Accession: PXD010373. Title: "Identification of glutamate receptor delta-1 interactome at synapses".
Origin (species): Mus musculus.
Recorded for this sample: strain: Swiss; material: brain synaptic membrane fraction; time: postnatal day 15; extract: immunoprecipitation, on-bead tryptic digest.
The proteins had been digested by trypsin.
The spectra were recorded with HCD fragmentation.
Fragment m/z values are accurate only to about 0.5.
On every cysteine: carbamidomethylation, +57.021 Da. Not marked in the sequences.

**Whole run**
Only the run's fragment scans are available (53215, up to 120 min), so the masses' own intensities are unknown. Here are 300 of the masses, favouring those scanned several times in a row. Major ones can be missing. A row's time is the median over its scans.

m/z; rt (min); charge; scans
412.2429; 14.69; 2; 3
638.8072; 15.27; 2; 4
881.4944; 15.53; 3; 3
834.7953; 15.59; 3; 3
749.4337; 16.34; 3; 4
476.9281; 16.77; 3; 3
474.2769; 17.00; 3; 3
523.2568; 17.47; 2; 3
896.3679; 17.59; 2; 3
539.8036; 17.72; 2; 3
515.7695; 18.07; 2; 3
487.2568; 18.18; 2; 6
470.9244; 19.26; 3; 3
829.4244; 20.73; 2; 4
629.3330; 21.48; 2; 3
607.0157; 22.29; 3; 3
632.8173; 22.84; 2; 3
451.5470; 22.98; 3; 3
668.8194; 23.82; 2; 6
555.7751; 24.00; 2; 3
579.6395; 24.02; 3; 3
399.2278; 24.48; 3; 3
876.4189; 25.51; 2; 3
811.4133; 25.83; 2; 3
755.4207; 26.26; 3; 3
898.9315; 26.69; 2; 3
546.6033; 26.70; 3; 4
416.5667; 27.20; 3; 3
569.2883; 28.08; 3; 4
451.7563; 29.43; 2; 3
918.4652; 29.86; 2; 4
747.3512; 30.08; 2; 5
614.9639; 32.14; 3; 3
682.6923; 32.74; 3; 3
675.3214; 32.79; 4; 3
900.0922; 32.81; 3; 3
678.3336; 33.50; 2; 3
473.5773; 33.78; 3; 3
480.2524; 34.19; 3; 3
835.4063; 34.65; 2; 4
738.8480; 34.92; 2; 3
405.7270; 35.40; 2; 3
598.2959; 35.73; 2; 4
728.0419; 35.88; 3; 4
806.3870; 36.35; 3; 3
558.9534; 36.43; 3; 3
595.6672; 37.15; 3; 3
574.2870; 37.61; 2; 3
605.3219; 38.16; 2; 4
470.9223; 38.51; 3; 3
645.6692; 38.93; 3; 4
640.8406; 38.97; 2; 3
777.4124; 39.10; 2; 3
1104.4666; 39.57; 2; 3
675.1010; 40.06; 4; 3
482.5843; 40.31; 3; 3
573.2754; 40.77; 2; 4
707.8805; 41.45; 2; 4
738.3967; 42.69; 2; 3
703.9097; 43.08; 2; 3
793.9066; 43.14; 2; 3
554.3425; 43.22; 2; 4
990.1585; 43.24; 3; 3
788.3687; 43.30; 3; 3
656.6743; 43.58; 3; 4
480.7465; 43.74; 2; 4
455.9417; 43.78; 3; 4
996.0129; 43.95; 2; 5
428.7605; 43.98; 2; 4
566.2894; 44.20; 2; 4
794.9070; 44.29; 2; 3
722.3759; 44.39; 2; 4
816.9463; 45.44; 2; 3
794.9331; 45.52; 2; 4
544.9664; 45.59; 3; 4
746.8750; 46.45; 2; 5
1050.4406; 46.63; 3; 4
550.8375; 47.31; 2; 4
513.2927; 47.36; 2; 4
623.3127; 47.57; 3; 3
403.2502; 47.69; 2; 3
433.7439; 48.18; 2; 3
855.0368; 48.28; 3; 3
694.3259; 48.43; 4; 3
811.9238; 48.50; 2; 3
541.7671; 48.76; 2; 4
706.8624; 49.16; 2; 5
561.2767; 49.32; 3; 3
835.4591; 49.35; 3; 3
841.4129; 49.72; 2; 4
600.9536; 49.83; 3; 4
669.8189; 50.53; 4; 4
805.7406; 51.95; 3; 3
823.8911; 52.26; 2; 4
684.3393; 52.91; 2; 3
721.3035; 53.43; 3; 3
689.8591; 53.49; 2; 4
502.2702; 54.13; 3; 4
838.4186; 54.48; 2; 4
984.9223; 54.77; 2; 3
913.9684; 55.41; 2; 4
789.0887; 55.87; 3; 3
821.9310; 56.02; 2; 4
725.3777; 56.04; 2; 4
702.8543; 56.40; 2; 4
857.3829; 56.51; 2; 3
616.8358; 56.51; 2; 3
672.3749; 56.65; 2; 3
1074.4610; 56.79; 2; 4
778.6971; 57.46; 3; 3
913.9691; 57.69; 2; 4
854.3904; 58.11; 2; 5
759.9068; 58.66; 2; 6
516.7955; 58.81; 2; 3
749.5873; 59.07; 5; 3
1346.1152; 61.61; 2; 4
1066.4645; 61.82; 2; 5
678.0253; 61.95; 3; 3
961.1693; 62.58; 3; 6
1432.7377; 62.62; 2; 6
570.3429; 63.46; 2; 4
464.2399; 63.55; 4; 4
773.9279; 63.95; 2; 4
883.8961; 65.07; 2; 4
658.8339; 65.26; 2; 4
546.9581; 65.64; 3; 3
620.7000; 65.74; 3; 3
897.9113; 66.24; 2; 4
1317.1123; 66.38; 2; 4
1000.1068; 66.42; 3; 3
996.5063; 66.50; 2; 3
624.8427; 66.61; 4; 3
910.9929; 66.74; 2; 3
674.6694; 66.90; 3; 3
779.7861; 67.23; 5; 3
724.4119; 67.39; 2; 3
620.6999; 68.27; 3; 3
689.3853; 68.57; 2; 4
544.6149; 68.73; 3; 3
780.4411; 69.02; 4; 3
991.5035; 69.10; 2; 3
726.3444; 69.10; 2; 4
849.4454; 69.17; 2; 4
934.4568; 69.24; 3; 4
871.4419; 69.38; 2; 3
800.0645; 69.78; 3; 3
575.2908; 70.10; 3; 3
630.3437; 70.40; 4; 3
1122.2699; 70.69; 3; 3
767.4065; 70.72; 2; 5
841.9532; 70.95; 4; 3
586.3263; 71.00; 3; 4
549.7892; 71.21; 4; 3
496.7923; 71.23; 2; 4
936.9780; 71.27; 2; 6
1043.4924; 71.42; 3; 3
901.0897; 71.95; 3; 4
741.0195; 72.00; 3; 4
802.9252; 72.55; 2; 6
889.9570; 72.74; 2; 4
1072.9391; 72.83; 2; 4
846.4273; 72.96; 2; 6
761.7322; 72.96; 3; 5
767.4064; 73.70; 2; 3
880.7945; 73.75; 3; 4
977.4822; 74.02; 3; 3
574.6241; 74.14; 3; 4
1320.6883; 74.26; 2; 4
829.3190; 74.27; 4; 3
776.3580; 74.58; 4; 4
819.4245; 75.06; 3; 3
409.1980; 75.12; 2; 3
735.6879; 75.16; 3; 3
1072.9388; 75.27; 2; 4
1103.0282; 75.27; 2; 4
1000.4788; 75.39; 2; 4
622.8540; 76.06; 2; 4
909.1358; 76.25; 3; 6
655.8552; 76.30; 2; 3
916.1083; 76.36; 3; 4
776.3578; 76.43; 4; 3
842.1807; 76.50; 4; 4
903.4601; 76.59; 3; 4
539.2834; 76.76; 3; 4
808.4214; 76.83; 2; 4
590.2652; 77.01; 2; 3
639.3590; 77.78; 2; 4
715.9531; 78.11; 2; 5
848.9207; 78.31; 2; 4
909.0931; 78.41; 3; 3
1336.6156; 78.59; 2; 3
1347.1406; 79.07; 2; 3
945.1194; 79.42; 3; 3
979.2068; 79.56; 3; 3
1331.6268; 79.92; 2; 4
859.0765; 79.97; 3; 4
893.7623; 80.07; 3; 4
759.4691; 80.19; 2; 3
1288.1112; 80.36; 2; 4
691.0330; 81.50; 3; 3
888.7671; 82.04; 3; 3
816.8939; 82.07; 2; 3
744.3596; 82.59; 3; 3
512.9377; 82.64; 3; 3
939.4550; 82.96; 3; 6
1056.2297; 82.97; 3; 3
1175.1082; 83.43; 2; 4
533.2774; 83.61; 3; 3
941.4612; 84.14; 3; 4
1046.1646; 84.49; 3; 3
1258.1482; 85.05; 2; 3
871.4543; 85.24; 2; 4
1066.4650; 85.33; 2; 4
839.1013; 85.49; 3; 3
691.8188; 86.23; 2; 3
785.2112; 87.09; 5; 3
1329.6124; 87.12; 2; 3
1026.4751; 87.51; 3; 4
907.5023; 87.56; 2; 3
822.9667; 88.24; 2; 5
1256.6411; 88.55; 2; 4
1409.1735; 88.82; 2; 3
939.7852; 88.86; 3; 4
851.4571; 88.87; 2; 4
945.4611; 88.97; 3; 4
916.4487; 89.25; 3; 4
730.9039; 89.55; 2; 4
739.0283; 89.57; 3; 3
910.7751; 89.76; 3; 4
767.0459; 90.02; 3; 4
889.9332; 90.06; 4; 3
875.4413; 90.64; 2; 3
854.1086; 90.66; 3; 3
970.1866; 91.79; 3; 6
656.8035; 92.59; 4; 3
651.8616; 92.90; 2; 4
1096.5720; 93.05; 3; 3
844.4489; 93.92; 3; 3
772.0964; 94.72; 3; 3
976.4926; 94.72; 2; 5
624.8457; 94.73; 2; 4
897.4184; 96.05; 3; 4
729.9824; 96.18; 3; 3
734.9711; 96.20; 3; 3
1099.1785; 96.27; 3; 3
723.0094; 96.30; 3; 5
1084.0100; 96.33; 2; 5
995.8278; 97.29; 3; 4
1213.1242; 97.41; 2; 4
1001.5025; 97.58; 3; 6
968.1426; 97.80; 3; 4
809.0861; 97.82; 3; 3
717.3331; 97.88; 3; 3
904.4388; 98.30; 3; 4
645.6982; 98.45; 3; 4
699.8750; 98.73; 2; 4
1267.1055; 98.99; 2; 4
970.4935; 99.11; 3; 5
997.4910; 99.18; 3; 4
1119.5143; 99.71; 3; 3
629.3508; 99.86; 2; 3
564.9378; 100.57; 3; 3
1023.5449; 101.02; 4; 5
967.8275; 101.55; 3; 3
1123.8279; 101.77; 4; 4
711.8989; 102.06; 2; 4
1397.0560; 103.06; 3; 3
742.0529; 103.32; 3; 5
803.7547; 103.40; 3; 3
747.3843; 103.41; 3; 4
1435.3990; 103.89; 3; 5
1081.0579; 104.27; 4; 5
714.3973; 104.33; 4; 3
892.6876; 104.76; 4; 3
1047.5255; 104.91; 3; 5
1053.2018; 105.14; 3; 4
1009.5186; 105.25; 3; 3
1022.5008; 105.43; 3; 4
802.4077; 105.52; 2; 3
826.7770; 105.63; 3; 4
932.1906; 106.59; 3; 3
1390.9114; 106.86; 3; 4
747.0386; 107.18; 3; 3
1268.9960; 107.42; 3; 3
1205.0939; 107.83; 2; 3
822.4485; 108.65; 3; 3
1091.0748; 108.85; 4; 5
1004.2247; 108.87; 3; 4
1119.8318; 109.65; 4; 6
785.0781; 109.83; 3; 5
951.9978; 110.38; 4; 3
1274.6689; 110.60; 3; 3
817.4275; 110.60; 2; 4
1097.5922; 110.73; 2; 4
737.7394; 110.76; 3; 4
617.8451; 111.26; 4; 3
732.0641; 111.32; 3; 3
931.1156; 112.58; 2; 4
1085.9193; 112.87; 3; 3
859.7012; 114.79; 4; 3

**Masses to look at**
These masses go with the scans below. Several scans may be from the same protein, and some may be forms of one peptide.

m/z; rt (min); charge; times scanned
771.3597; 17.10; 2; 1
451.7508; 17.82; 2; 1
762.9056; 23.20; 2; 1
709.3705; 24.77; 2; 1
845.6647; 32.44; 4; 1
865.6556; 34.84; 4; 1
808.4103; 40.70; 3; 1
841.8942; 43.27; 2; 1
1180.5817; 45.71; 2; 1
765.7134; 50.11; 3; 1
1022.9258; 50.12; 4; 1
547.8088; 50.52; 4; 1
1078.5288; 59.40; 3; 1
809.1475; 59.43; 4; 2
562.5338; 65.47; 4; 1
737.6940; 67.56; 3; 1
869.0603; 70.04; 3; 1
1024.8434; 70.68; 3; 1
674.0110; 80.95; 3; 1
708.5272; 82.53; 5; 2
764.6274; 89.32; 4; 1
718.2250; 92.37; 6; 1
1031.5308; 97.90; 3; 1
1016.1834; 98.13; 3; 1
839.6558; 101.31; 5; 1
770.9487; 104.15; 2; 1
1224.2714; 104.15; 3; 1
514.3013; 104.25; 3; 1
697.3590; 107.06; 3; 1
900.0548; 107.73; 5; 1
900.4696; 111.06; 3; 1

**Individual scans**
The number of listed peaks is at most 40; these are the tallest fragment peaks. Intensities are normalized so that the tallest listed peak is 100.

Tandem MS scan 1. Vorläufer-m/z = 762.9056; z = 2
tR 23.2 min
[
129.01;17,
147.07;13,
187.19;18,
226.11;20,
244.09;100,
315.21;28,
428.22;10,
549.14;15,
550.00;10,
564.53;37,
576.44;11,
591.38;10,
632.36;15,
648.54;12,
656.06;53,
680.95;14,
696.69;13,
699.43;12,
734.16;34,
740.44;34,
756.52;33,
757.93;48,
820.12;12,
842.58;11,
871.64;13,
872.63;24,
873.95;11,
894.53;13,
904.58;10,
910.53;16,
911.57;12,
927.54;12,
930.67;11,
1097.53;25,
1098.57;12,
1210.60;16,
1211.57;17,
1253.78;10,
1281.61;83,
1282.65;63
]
Ions assigned:
147.07  y1 +K
244.09  y2 +P
315.21  y3 +A
428.22  y4 +I
656.06  y11++
1097.53  b9
1210.60  b10 +I
1281.61  b11 +A
129.01  y1-H2O
226.11  y2-H2O
187.19  a2
1098.57  b9 isotope
1282.65  b11 isotope
Top candidate: TLPQRENEEIAPK - very likely, 90%

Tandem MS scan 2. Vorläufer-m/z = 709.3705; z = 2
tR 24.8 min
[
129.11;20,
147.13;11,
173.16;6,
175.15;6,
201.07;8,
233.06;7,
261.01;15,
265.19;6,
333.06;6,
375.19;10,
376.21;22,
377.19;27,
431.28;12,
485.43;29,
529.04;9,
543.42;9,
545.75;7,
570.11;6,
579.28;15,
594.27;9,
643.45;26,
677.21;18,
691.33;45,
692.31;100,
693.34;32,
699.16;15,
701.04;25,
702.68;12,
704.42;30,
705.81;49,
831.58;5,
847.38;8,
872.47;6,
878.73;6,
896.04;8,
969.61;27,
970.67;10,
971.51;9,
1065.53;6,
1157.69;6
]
Ions assigned:
147.13  y1 +K
872.47  y9
969.61  y10 +P
485.43  y10++
529.04  y11++ +S
1157.69  y12 +T
579.28  y12++
261.01  b2 +ME
643.45  b6
129.11  y1-H2O
431.28  b4-H2O
233.06  a2
970.67  y10 isotope
Top candidate: METSPPVKGSLSGK - very likely, 90%

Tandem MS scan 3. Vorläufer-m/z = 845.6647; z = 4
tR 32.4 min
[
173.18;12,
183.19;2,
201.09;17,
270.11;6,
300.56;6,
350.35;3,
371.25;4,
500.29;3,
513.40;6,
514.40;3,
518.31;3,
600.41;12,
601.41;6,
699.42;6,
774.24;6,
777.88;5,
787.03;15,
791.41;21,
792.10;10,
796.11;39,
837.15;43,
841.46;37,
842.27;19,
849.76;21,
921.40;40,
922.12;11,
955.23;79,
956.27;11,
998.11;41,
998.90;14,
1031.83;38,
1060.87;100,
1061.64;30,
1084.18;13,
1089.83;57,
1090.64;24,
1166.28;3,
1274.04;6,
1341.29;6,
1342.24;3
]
Ions assigned:
513.40  y4
600.41  y5 +S
300.56  y5++
699.42  y6 +V
350.35  y6++
1166.28  y21++
777.88  y21+++
1274.04  y23++ +SQ
849.76  y23+++
955.23  y26+++ +TSQ
998.11  y27+++ +E
1031.83  y28+++ +T
1060.87  y29+++ +S
201.09  b2 +LS
518.31  b5 +STE
921.40  b9
1341.29  b25++
183.19  b2-H2O
270.11  b3-H2O
371.25  b4-H2O
500.29  b5-H2O
173.18  a2
1089.83  y30+++ or b19++
841.46  precursor-H2O++++
601.41  y5 isotope
Top candidate: LSSTETSQSQSSHEEFRQEVTGSSAVSPIRK - very likely, 90%

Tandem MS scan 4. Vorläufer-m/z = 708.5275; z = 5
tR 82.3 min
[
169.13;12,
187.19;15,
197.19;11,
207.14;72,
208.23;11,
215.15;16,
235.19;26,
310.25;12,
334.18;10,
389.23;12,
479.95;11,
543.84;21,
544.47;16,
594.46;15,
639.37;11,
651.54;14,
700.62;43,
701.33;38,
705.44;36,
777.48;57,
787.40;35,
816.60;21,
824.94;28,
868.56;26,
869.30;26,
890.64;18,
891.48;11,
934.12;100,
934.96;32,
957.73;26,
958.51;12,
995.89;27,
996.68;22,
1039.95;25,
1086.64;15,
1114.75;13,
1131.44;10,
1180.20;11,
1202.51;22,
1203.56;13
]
Ions assigned:
479.95  y8++
1202.51  y10 +ED
651.54  y11++ +V
777.48  y13++ +HD
1114.75  y19++
1180.20  y20++ +M
787.40  y20+++
824.94  y21+++ +I
868.56  y22+++ +M
934.12  y24+++ +PV
957.73  y25+++ +A
995.89  y26+++ +D
235.19  b2 +SF
207.14  a2
1203.56  y10 isotope
Top candidate: SFTSMDAPVMIMNGKDEMHDVEDELAQRVSR - very likely, 90%

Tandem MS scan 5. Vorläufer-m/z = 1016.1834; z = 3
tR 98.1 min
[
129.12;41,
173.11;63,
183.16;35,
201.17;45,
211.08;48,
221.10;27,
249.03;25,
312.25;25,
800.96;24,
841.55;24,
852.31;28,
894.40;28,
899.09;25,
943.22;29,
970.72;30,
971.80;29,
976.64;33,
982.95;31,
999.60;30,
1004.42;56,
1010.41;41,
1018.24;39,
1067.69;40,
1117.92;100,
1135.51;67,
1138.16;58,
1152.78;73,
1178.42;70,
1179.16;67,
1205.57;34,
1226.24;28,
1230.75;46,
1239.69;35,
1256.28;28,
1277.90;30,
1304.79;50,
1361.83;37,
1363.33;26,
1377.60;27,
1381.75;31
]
Ions assigned: none made
Top candidate: no peptide assigned

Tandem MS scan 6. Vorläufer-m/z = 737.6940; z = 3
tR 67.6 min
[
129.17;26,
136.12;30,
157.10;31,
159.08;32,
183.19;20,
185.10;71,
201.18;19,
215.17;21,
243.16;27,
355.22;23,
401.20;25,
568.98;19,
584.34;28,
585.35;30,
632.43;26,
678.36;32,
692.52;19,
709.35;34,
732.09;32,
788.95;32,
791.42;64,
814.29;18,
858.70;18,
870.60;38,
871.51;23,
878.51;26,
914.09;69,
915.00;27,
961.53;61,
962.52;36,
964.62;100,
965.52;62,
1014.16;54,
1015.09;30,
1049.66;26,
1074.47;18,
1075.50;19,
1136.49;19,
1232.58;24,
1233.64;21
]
Ions assigned:
632.43  y6
878.51  y8 +MD
788.95  y14++
870.60  y15++ +Y
914.09  y16++ +S
964.62  y17++ +T
1014.16  y18++ +V
1049.66  y19++ +A
185.10  b2 +LA
157.10  a2 or y1-H2O
136.12  imm. Y
Top candidate: LAVTSYNDIQDLMDSGNKAR - very likely, 90%

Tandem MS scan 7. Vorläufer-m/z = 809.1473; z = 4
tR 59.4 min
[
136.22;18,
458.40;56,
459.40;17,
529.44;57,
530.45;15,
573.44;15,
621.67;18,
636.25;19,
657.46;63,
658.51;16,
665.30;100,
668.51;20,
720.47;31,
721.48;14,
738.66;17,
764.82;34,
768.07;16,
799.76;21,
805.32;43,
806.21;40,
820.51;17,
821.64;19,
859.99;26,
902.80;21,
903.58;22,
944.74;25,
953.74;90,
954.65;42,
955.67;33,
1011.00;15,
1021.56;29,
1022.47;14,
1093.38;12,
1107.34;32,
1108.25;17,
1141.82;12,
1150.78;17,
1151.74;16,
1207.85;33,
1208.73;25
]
Ions assigned:
458.40  y4
529.44  y5 +A
657.46  y6 +Q
820.51  y7 +Y
1021.56  y9 +SN
573.44  b5
720.47  b6 +F
821.64  b14++
953.74  b16++ +YT
636.25  b16+++
668.51  b17+++ +P
1107.34  b19++ +PI
738.66  b19+++
1150.78  b20++ +S
1207.85  b21++ +N
859.99  b22+++ +Y
944.74  b16-H2O++
1141.82  b20-H2O++
902.80  b23+++ or b15++
136.22  imm. Y
459.40  y4 isotope
530.45  y5 isotope
658.51  y6 isotope
721.48  b6 isotope
1022.47  y9 isotope
Top candidate: RDTSLFPFEKEGPHYTPPISNYQAPEGR - near certain, 99%

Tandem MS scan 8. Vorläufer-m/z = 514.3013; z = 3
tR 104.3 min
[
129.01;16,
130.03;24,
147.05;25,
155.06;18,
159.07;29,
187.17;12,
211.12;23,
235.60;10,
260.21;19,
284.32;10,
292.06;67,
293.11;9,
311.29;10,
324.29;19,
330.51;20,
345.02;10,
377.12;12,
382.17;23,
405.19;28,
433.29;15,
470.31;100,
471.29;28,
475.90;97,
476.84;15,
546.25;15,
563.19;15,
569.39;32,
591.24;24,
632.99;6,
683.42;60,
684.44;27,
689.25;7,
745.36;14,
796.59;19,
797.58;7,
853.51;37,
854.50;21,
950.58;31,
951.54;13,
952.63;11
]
Ions assigned:
147.05  y1 +K
260.21  y2 +I
187.17  y3++ +L
470.31  y4 +P
235.60  y4++
569.39  y5 +V
683.42  y6 +N
796.59  y7 +L
853.51  y8 +G
950.58  y9 +P
475.90  y9++
292.06  b3 +SGF
405.19  b4 +L
591.24  b5 +W
745.36  b7 +PG
129.01  y1-H2O
130.03  y1-NH3
159.07  imm. W
471.29  y4 isotope
684.44  y6 isotope
797.58  y7 isotope
854.50  y8 isotope
951.54  y9 isotope
Top candidate: SGFLWPGLNVPLIK - near certain, 99%

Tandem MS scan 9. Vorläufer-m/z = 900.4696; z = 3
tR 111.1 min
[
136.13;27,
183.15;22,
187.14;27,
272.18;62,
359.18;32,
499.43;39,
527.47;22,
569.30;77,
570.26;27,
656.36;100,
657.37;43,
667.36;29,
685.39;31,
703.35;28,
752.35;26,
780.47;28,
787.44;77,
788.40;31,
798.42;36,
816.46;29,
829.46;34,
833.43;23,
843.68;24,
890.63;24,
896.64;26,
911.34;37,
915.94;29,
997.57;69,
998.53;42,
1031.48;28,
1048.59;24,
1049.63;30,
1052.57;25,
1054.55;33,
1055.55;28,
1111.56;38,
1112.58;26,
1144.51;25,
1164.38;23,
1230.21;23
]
Ions assigned:
272.18  y2 +PR
359.18  y3 +S
569.30  y5 +PL
656.36  y6 +S
787.44  y7 +M
997.57  y9 +PL
499.43  y9++
1054.55  y10 +G
1111.56  y11 +G
829.46  y17++
703.35  b8
816.46  b9 +L
685.39  b8-H2O
798.42  b9-H2O
570.26  y5 isotope
657.37  y6 isotope
788.40  y7 isotope
998.53  y9 isotope
1055.55  y10 isotope
1112.58  y11 isotope
Top candidate: SASVSALSLIITADDGSGGPLMSPLSPR - very likely, 90%

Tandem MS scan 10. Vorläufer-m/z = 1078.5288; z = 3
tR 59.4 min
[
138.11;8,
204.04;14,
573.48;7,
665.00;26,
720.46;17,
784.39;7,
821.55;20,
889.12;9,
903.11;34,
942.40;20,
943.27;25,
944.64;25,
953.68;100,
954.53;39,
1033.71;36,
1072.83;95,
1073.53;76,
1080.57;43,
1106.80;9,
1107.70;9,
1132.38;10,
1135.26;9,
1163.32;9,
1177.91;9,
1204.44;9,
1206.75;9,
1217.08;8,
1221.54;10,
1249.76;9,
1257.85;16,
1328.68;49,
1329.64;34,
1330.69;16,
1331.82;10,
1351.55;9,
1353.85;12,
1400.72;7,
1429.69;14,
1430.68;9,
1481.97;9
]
Same neutral mass as scan 7, in a different charge state and at about the same time. Recurring here: that scan's b5, b6, b14++ and b16++.
Ions assigned:
1328.68  y12
665.00  y12++
1429.69  y13 +T
942.40  y17++
1257.85  y22++
1481.97  y26++
573.48  b5
720.46  b6 +F
1221.54  b10
821.55  b14++
903.11  b15++ +Y
953.68  b16++ +T
944.64  b16-H2O++
1072.83  precursor-H2O+++
1329.64  y12 isotope
1430.68  y13 isotope
Top candidate: RDTSLFPFEKEGPHYTPPISNYQAPEGR - very likely, 90%

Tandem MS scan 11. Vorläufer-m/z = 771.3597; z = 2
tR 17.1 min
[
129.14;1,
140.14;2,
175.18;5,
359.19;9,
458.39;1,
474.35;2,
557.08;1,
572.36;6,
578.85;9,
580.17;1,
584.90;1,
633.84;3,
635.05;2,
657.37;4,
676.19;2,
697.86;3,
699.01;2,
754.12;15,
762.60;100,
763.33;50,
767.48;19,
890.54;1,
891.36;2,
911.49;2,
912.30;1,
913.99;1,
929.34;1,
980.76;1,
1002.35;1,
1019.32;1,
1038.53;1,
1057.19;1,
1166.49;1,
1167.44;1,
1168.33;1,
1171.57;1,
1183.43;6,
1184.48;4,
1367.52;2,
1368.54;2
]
Ions assigned:
175.18  y1 +R
359.19  y3 +AI
578.85  y9++
1183.43  b9
1367.52  b11 +AI
762.60  precursor-H2O++
763.33  precursor-NH3++
1184.48  b9 isotope
1368.54  b11 isotope
Top candidate: QQEHEMERDAIR - near certain, 99%

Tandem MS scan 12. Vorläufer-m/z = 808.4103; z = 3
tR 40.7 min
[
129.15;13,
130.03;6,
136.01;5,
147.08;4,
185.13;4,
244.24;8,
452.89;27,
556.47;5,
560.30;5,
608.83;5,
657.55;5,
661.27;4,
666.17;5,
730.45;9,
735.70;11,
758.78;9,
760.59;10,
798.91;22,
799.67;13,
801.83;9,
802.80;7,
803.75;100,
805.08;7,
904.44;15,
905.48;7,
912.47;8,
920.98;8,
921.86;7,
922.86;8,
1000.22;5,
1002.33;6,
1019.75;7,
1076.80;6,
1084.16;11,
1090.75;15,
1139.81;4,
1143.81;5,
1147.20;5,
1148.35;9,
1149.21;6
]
Ions assigned:
147.08  y1 +K
244.24  y2 +P
904.44  y9
452.89  y9++
1019.75  y19++
1084.16  y20++ +E
1148.35  y21++ +Q
912.47  b8
760.59  b13++
1090.75  b20++
129.15  b2++ or y1-H2O
905.48  y9 isotope
Top candidate: KQEAVQEVSFDEEPGPPRGVPK - very likely, 90%

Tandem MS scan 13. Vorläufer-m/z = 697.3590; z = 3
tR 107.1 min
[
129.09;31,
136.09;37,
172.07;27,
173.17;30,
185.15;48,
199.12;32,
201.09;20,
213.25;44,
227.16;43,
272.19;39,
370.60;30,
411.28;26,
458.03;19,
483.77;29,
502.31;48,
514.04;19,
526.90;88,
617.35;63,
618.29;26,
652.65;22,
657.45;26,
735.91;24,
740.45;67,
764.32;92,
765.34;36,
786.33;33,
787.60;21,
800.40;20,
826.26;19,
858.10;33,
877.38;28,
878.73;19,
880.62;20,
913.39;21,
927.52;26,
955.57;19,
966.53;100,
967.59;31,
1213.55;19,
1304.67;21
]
Ions assigned:
272.19  y2 +PR
502.31  y4 +MV
617.35  y5 +D
764.32  y6 +F
877.38  y7 +L
1304.67  y12
652.65  y12++
858.10  y16++
213.25  b2 +VL
657.45  b6
786.33  b7 +E
1213.55  b12
800.40  y15-H2O++
185.15  a2
136.09  imm. Y
618.29  y5 isotope
765.34  y6 isotope
Top candidate: VLYPALEPDGSALFDMVPR - near certain, 99%

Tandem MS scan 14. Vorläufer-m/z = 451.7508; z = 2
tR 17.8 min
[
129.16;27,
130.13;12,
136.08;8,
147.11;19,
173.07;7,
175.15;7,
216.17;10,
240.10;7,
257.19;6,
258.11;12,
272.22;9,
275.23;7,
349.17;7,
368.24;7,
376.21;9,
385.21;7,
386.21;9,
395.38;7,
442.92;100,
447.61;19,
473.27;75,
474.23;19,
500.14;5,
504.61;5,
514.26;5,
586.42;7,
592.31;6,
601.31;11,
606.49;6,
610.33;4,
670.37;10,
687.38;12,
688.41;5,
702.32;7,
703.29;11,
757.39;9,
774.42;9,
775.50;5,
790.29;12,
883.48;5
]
Ions assigned:
147.11  y1 +K
275.23  y2 +Q
376.21  y3 +T
473.27  y4 +P
586.42  y5 +L
687.38  y6 +T
774.42  y7 +S
216.17  b2 +QS
129.16  y1-H2O
257.19  y2-H2O
258.11  y2-NH3
670.37  y6-NH3
757.39  y7-NH3
610.33  b6-H2O
442.92  precursor-H2O++
474.23  y4 isotope
688.41  y6 isotope
775.50  y7 isotope
Top candidate: QSTLPTQK - near certain, 99%

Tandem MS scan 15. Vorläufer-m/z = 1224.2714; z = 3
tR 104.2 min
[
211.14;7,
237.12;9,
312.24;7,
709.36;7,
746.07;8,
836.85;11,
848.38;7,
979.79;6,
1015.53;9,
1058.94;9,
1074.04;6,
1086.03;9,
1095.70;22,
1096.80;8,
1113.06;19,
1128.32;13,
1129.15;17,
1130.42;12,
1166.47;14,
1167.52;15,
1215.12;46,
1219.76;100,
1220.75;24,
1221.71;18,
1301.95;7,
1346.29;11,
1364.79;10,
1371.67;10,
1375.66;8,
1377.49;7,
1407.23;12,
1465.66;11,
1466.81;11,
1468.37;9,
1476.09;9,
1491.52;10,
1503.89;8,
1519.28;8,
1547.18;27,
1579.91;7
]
Ions assigned: none made
Top candidate: no reliable match

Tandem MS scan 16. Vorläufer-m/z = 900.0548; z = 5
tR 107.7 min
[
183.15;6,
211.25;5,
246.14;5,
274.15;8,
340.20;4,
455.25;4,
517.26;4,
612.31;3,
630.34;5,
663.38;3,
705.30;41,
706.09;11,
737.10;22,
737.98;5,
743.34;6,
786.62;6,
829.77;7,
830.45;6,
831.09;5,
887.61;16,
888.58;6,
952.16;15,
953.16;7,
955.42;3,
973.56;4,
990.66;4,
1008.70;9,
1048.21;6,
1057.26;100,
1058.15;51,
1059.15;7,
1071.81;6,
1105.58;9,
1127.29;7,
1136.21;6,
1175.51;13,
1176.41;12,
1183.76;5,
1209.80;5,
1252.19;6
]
Ions assigned:
663.38  y12++
786.62  y14++ +VF
887.61  y16++ +DS
952.16  y17++ +E
1008.70  y18++ +L
1057.26  y19++ +P
1071.81  y29+++
1175.51  y32+++ +PLT
1252.19  y34+++ +ET
274.15  b2 +SW
517.26  b4 +QD
630.34  b5 +L
743.34  b6 +I
973.56  b8 +ET
1136.21  b20++
612.31  b5-H2O
955.42  b8-H2O
246.14  a2
737.10  y13++ or y20-H2O+++
1105.58  y10-H2O or y30+++
Top candidate: SWQDLIETPLTSSGLHYLQTLPLEDSVFSDSAAISPEHRR - very likely, 90%

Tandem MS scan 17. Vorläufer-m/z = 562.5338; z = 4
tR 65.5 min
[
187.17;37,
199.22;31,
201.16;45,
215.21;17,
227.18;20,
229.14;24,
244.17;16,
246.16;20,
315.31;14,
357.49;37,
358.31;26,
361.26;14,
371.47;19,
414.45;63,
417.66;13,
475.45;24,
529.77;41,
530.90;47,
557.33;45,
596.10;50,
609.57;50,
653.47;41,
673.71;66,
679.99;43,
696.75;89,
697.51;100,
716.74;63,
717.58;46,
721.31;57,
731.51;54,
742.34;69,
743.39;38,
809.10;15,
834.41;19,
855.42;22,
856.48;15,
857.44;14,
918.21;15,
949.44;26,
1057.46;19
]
Ions assigned:
721.31  y6
361.26  y6++
834.41  y7 +I
417.66  y7++
949.44  y8 +D
475.45  y8++
596.10  y10++ +LQ
653.47  y11++ +D
696.75  y12++ +S
673.71  y17+++
716.74  y18+++ +E
229.14  b2 +VE
315.31  b5++ +ERD
742.34  b6 +L
855.42  b7 +L
1057.46  b9 +SD
201.16  a2
743.39  b6 isotope
856.48  b7 isotope
Top candidate: VEERDLLSDLQDISDSERK - near certain, 99%

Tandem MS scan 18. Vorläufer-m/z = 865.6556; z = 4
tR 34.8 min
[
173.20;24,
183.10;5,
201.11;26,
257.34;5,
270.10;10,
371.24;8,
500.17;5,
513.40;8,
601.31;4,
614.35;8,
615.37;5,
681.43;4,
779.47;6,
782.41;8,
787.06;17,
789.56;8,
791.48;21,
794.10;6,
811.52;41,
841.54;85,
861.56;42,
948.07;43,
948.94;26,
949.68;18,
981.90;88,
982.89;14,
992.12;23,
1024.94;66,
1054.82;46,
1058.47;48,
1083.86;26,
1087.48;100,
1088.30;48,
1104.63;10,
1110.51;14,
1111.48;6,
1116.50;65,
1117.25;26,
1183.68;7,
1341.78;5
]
Against scan 3, this peptide measures about 79.96 Da heavier. Shared peaks include that scan's b2 and y4. Shifted by that mass, divided by the ion's charge: scan 3's y6 to 779.47, y26+++ to 981.90, y28+++ to 1058.47, y29+++ to 1087.48.
Ions assigned:
513.40  y4
257.34  y4++
779.47  y6 +VS(ph)
948.07  y25+++
981.90  y26+++ +T
1058.47  y28+++ +TE
1087.48  y29+++ +S
1116.50  y30+++ +S
201.11  b2 +LS
681.43  y6-H3PO4
1183.68  y12-H3PO4
992.12  y27-H3PO4+++
1054.82  y29-H3PO4+++
1083.86  y30-H3PO4+++
183.10  b2-H2O
270.10  b3-H2O
371.24  b4-H2O
500.17  b5-H2O
601.31  b6-H2O
173.20  a2
841.54  precursor-H3PO4++++
861.56  precursor-H2O++++
Top candidate: LSSTETSQSQSSHEEFRQEVTGSSAVS(ph)PIRK - likely, 65%

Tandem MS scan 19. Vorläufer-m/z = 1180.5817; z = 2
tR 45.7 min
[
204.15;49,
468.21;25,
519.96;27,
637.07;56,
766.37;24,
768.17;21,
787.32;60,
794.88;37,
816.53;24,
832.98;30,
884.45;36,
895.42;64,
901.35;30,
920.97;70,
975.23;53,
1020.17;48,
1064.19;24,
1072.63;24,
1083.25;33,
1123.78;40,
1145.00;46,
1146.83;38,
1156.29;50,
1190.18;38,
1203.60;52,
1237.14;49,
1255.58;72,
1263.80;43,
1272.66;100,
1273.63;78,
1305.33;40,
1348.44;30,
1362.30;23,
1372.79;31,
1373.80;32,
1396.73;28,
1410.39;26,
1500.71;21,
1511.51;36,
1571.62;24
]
Ions assigned:
884.45  y7
1272.66  y11
637.07  y11++
1373.80  y12 +T
920.97  y17++
1072.63  y20++ +DTS
519.96  b5
787.32  b8 +PAV
1273.63  y11 isotope
Top candidate: (ac)-SSDTSPAVVTTPPPPSMPHKER - very likely, 90%

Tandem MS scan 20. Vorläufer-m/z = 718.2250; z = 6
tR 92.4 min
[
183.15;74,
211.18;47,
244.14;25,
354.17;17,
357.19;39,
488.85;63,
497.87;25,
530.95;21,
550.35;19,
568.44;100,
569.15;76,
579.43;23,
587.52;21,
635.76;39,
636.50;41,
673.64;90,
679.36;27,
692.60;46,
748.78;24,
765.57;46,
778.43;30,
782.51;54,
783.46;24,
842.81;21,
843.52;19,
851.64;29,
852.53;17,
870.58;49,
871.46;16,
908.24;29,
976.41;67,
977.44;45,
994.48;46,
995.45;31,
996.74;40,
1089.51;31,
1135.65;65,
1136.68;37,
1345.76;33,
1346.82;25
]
Ions assigned:
782.51  y7
1135.65  y11
568.44  y11++
1345.76  y13 +PL
673.64  y13++
851.64  y16++ +QDI
908.24  y17++ +I
996.74  y28+++
550.35  b5
679.36  b6 +E
778.43  b7 +V
994.48  b9 +ES
497.87  b9++
765.57  b14++
976.41  b9-H2O
1089.51  b10-H2O or b30+++
783.46  y7 isotope
977.44  b9-H2O isotope
995.45  b9 isotope
1136.68  y11 isotope
1346.82  y13 isotope
Top candidate: NAQHVEVESIPLPDMPHAPSNILIQDIPLPGAQPPSILKK - very likely, 90%

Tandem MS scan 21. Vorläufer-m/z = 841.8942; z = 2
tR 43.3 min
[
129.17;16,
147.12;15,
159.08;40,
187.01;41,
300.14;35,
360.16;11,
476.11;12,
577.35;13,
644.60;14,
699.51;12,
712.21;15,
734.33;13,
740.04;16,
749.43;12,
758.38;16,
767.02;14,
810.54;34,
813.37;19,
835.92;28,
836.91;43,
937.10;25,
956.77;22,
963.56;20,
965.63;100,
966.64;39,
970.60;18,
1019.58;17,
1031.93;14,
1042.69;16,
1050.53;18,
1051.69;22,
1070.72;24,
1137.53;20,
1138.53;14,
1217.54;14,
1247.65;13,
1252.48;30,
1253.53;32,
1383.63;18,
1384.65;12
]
Ions assigned:
147.12  y1 +K
476.11  y4 +ESI
734.33  y6 +EE
963.56  y8 +TQ
1050.53  y9 +S
1137.53  y10 +S
1252.48  y11 +D
1383.63  y12 +M
187.01  b2 +SV
300.14  b3 +L
129.17  y1-H2O
740.04  y13-H2O++
159.08  a2
1138.53  y10 isotope
1384.65  y12 isotope
Top candidate: SVLMDSSTQEEESIK - near certain, 99%

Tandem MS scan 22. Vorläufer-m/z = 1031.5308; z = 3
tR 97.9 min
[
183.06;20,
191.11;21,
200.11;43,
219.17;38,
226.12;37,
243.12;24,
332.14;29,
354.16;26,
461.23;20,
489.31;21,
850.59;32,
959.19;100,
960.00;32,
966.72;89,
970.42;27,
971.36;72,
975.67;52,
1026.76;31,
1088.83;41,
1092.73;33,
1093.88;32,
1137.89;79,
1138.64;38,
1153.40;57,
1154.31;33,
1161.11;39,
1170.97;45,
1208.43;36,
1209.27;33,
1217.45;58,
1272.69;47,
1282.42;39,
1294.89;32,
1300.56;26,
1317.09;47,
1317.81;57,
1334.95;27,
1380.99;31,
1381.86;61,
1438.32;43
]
Ions assigned:
850.59  y7
1092.73  y9 +EL
1088.83  y19++
1153.40  y20++ +E
1217.45  y21++ +Q
1317.09  y23++ +AQ
1380.99  y24++ +E
959.19  y25+++ +L
219.17  b2 +SM
332.14  b3 +L
461.23  b4 +E
970.42  b9-H2O
191.11  a2
Top candidate: SMLEAQQEALEELKLESAELYAEAIKR - very likely, 90%

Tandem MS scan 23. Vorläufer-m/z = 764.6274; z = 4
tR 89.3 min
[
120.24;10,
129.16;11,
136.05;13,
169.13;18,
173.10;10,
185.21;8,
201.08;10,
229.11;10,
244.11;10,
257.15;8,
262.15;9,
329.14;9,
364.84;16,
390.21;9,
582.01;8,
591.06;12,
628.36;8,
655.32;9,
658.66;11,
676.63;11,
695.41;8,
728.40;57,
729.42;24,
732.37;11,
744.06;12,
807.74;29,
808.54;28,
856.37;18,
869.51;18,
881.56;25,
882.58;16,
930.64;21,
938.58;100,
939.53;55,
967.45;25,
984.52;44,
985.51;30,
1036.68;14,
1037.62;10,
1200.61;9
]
Ions assigned:
390.21  y3 +NEK
728.40  y6 +PQL
364.84  y6++
856.37  y7 +Q
984.52  y8 +Q
591.06  y10++ +PV
869.51  b7
807.74  b13++
881.56  b14++ +F
938.58  b15++ +N
658.66  b16+++ +P
1036.68  b17++ +V
129.16  y1-H2O
967.45  y8-NH3
120.24  imm. F
729.42  y6 isotope
985.51  y8 isotope
Top candidate: (pyro)-QIIRDMEKLDEMEFNPVQQPQLNEK - very likely, 90%

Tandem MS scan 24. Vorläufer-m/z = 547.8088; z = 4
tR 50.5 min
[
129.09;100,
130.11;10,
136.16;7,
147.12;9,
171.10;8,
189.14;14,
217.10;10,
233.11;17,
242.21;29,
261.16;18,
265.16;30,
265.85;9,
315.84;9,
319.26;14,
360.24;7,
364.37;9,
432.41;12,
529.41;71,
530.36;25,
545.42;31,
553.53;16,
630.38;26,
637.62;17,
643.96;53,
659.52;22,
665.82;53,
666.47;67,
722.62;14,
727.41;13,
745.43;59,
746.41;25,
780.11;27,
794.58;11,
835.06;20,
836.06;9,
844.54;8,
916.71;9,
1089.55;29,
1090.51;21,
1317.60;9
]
Ions assigned:
147.12  y1 +K
319.26  y3 +TA
432.41  y4 +L
529.41  y5 +P
265.16  y5++
630.38  y6 +T
315.84  y6++
745.43  y7 +D
794.58  y15++
242.21  b2 +LK
553.53  b9++
637.62  b11++ +PA
665.82  b12++ +G
722.62  b13++ +I
780.11  b14++ +D
129.09  y1-H2O
727.41  y7-H2O
835.06  y16-H2O++
916.71  y17-H2O++
136.16  imm. Y
530.36  y5 isotope
746.41  y7 isotope
Top candidate: LKPYVNYRAPAGIDTPLTAK - near certain, 99%

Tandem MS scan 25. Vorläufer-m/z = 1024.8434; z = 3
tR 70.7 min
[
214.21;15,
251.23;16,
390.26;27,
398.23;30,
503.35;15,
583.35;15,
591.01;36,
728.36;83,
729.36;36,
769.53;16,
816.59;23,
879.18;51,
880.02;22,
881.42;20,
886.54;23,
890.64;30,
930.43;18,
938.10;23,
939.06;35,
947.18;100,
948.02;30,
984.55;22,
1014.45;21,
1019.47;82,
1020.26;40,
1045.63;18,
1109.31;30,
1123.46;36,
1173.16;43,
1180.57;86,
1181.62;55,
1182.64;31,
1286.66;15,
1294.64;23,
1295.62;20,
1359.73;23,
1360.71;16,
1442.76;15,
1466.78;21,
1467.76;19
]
Relative to scan 23, the neutral mass is about 17.03 Da heavier. Shared peaks include scan 23's y3, y6, y8 and y10++. Shifted by that mass, divided by the ion's charge: that scan's b7 to 886.54, b13++ to 816.59, b15++ to 947.18.
Ions assigned:
390.26  y3 +NEK
503.35  y4 +L
728.36  y6 +PQ
984.55  y8 +QQ
1180.57  y10 +PV
591.01  y10++
1294.64  y11 +N
1359.73  y22++
886.54  b7
1014.45  b8 +K
816.59  b13++
947.18  b15++ +FN
1109.31  b18++ +PVQ
1173.16  b19++ +Q
938.10  b15-H2O++
214.21  a2
881.42  b14-NH3++ or b14-H2O++
729.36  y6 isotope
1181.62  y10 isotope
1295.62  y11 isotope
Top candidate: QIIRDMEKLDEMEFNPVQQPQLNEK - very likely, 90%

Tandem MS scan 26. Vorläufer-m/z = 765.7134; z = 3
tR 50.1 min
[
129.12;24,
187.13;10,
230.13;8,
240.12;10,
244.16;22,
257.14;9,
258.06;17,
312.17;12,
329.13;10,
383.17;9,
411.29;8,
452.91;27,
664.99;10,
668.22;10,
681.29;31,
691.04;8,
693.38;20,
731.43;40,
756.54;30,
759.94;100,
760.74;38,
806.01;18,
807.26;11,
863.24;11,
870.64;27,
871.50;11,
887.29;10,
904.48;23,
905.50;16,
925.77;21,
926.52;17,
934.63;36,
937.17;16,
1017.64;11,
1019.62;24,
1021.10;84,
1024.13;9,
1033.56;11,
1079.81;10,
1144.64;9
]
Against scan 12, the neutral mass is about 128.09 Da lighter. The peaks in common include scan 12's y2, y9, y9++ and y19++.
Ions assigned:
244.16  y2 +PK
904.48  y9
452.91  y9++
1033.56  y10 +E
756.54  y14++
806.01  y15++ +V
934.63  y17++ +QE
1019.62  y19++ +AV
258.06  b2 +QE
329.13  b3 +A
129.12  y1-H2O
383.17  y4-NH3
1144.64  y11-H2O
240.12  b2-H2O
312.17  b3-NH3
668.22  b6-NH3
1017.64  b19-H2O++
230.13  a2
870.64  y16++ or b16++
759.94  precursor-H2O+++
905.50  y9 isotope
Top candidate: QEAVQEVSFDEEPGPPRGVPK - near certain, 99%

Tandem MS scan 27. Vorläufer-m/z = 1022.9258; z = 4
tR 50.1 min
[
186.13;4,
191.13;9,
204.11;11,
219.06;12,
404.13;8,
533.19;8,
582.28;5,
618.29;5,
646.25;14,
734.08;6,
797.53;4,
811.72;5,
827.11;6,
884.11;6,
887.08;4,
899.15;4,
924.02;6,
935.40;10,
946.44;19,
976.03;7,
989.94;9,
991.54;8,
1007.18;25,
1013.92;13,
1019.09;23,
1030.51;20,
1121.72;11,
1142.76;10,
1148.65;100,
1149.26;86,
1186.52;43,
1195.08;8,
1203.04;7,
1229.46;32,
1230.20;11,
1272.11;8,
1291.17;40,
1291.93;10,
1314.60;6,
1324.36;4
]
Ions assigned:
618.29  y5
734.08  y13++
827.11  y15++ +AD
1121.72  y20++
1195.08  y21++ +F
1148.65  y30+++
1229.46  y32+++ +EI
1291.17  y34+++ +GQ
1314.60  y35+++ +A
219.06  b2 +M(ox)A
404.13  b4 +GQ
533.19  b5 +E
646.25  b6 +I
191.13  a2
1030.51  a10 or y27+++
1142.76  y30-H2O+++ or y30-NH3+++
1272.11  y33+++ or b34+++
Top candidate: M(ox)AGQEIPEEGREVEEFSEEEDADDSDDSEAEKQSQK - very likely, 90%

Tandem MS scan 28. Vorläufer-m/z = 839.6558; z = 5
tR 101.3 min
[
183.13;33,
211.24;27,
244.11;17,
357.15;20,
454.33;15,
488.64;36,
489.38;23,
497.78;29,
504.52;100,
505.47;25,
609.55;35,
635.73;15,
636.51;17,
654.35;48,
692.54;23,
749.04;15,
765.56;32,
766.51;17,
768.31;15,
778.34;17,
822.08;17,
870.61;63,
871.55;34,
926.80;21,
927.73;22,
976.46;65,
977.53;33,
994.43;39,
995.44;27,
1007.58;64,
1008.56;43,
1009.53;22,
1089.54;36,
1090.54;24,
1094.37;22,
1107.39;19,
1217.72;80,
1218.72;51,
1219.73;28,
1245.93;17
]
Ions assigned:
654.35  y6
1007.58  y10
504.52  y10++
1217.72  y12 +PL
609.55  y12++
778.34  b7
454.33  b8++ +E
994.43  b9 +S
497.78  b9++
1107.39  b10 +I
765.56  b14++
636.51  y6-H2O
976.46  b9-H2O
1089.54  b10-H2O
977.53  b9-H2O isotope
995.44  b9 isotope
1008.56  y10 isotope
1090.54  b10-H2O isotope
1218.72  y12 isotope
Top candidate: NAQHVEVESIPLPDM(ox)PHAPSNILIQDIPLPGAQPPSILK selected as M+2 - toss-up, 50%

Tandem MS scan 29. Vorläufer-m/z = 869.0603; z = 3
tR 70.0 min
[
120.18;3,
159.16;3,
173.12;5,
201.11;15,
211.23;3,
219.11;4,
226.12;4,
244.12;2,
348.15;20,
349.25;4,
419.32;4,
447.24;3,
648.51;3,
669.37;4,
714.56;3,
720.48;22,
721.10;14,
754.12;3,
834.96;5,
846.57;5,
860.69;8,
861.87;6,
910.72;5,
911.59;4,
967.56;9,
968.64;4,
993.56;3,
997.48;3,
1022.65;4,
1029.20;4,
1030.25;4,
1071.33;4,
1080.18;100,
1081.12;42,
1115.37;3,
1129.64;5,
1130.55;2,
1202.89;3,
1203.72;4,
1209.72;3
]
Ions assigned:
648.51  y5
846.57  y14++
1080.18  y18++
720.48  y18+++
1129.64  y19++ +V
201.11  b2 +AE
348.15  b3 +F
447.24  b4 +V
1030.25  b18++
1022.65  y17-H2O++
173.12  a2
967.56  y16++ or b9-H2O
120.18  imm. F
Top candidate: AEFVPQLEAEDDTSYFDTRSER - very likely, 90%

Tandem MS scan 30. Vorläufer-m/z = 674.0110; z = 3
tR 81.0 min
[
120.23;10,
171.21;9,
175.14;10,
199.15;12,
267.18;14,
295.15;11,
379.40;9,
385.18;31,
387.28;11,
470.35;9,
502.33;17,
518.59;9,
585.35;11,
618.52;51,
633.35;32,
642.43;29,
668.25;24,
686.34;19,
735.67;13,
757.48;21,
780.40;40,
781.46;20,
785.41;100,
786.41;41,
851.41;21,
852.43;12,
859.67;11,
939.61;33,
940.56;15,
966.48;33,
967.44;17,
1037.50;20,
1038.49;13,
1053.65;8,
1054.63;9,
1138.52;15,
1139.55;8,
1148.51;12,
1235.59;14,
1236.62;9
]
Ions assigned:
175.14  y1 +R
387.28  y3 +LV
502.33  y4 +D
633.35  y5 +M
780.40  y6 +F
851.41  y7 +A
966.48  y8 +D
1037.50  y9 +A
1138.52  y10 +T
1235.59  y11 +P
618.52  y11++
686.34  b6
785.41  b7 +V
1054.63  b10 +PTA
585.35  b5 or b11++
781.46  y6 isotope
786.41  b7 isotope
852.43  y7 isotope
967.44  y8 isotope
1038.49  y9 isotope
1139.55  y10 isotope
1236.62  y11 isotope
Top candidate: EGRIETVPTADAFMDLVR - near certain, 99%

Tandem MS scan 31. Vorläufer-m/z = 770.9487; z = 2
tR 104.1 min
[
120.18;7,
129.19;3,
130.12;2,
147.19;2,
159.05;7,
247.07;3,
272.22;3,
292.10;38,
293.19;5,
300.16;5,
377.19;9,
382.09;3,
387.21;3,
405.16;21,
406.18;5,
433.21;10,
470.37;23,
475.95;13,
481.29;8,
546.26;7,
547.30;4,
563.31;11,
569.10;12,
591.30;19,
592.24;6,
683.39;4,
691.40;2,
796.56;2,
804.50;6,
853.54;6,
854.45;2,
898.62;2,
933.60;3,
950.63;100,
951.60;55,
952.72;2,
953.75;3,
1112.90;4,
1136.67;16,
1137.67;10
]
Same neutral mass as scan 8, at another charge and at about the same time. The peaks in common include scan 8's b5, y1, y4, y6, y7, y8, y9 and y9++.
Ions assigned:
147.19  y1 +K
470.37  y4 +PLI
683.39  y6 +NV
796.56  y7 +L
853.54  y8 +G
950.63  y9 +P
475.95  y9++
1136.67  y10 +W
569.10  y10++
292.10  b3 +SGF
405.16  b4 +L
591.30  b5 +W
129.19  y1-H2O
933.60  y9-NH3
387.21  b4-H2O
377.19  a4
563.31  a5
120.18  imm. F
159.05  imm. W
406.18  b4 isotope
592.24  b5 isotope
854.45  y8 isotope
951.60  y9 isotope
1137.67  y10 isotope
Top candidate: SGFLWPGLNVPLIK - near certain, 99%

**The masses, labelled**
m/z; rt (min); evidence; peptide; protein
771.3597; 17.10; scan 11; QQEHEMERDAIR; Mrpl40
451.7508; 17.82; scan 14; QSTLPTQK; Cnksr2
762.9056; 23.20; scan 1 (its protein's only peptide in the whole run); TLPQRENEEIAPK; Epb41 (rests on one peptide)
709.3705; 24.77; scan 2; METSPPVKGSLSGK; Vcan
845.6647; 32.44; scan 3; LSSTETSQSQSSHEEFRQEVTGSSAVSPIRK; Cnksr2
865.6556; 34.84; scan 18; LSSTETSQSQSSHEEFRQEVTGSSAVS(ph)PIRK (uncertain); Cnksr2, if the peptide is right
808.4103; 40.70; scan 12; KQEAVQEVSFDEEPGPPRGVPK; Mast3
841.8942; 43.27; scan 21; SVLMDSSTQEEESIK; Vcan
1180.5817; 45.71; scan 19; (ac)-SSDTSPAVVTTPPPPSMPHKER; Add3
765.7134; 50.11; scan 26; QEAVQEVSFDEEPGPPRGVPK; Mast3
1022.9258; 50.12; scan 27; M(ox)AGQEIPEEGREVEEFSEEEDADDSDDSEAEKQSQK; Wbp11
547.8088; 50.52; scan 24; LKPYVNYRAPAGIDTPLTAK; Mrpl41
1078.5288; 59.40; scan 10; RDTSLFPFEKEGPHYTPPISNYQAPEGR; Mrpl40
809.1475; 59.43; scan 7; RDTSLFPFEKEGPHYTPPISNYQAPEGR; Mrpl40
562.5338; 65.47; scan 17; VEERDLLSDLQDISDSERK; Cdk11b
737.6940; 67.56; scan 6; LAVTSYNDIQDLMDSGNKAR; a variant or close relative of Kif1a
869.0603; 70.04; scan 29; AEFVPQLEAEDDTSYFDTRSER; Mast3
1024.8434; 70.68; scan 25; QIIRDMEKLDEMEFNPVQQPQLNEK; Wbp11
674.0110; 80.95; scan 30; EGRIETVPTADAFMDLVR; Slc1a6
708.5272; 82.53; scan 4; SFTSMDAPVMIMNGKDEMHDVEDELAQRVSR; Add3
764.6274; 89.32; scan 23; (pyro)-QIIRDMEKLDEMEFNPVQQPQLNEK; Wbp11
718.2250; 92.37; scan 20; NAQHVEVESIPLPDMPHAPSNILIQDIPLPGAQPPSILKK; Wbp11
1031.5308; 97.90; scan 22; SMLEAQQEALEELKLESAELYAEAIKR; Mrpl40
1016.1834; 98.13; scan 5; no label; -
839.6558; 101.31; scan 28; NAQHVEVESIPLPDM(ox)PHAPSNILIQDIPLPGAQPPSILK selected as M+2 (uncertain); Wbp11, if the peptide is right
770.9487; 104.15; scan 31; SGFLWPGLNVPLIK; Mrps5
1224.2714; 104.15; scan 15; no label; -
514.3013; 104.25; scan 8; SGFLWPGLNVPLIK; Mrps5
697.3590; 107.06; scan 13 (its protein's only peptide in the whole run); VLYPALEPDGSALFDMVPR; Pcdhgb6 (rests on one peptide)
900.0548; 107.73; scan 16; SWQDLIETPLTSSGLHYLQTLPLEDSVFSDSAAISPEHRR; Cnksr2
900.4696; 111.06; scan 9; SASVSALSLIITADDGSGGPLMSPLSPR; Mast3

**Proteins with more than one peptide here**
- Scans 2 and 21: 2 peptides of Versican core protein (Vcan, Q62059). These scans cover residues 26-39 and 2192-2206 of its 3357 residues.
- Scans 3, 14 and 16: 3 peptides of Connector enhancer of kinase suppressor of ras 2 (Cnksr2, Q80YA9). These scans cover residues 730-760 and 767-814 of its 1032 residues. Scan 18 may belong here too.
- Scans 4 and 19: 2 peptides of Gamma-adducin (Add3, Q9QYB5). These scans cover residues 2-23 and 618-648 of its 706 residues.
- Scans 7, 10, 11 and 22: 3 peptides of Large ribosomal subunit protein mL40 (Mrpl40, Q9Z2Q5). These scans cover residues 126-191 of its 206 residues.
- Scans 9, 12, 26 and 29: 4 peptides of Microtubule-associated serine/threonine-protein kinase 3 (Mast3, Q3U214). These scans cover residues 675-696, 912-939 and 1281-1302 of its 1321 residues.
- Scans 20, 23, 25 and 27: 3 peptides of WW domain-binding protein 11 (Wbp11, Q923D5). These scans cover residues 52-76, 130-169 and 337-372 of its 641 residues. Scan 28 may belong here too.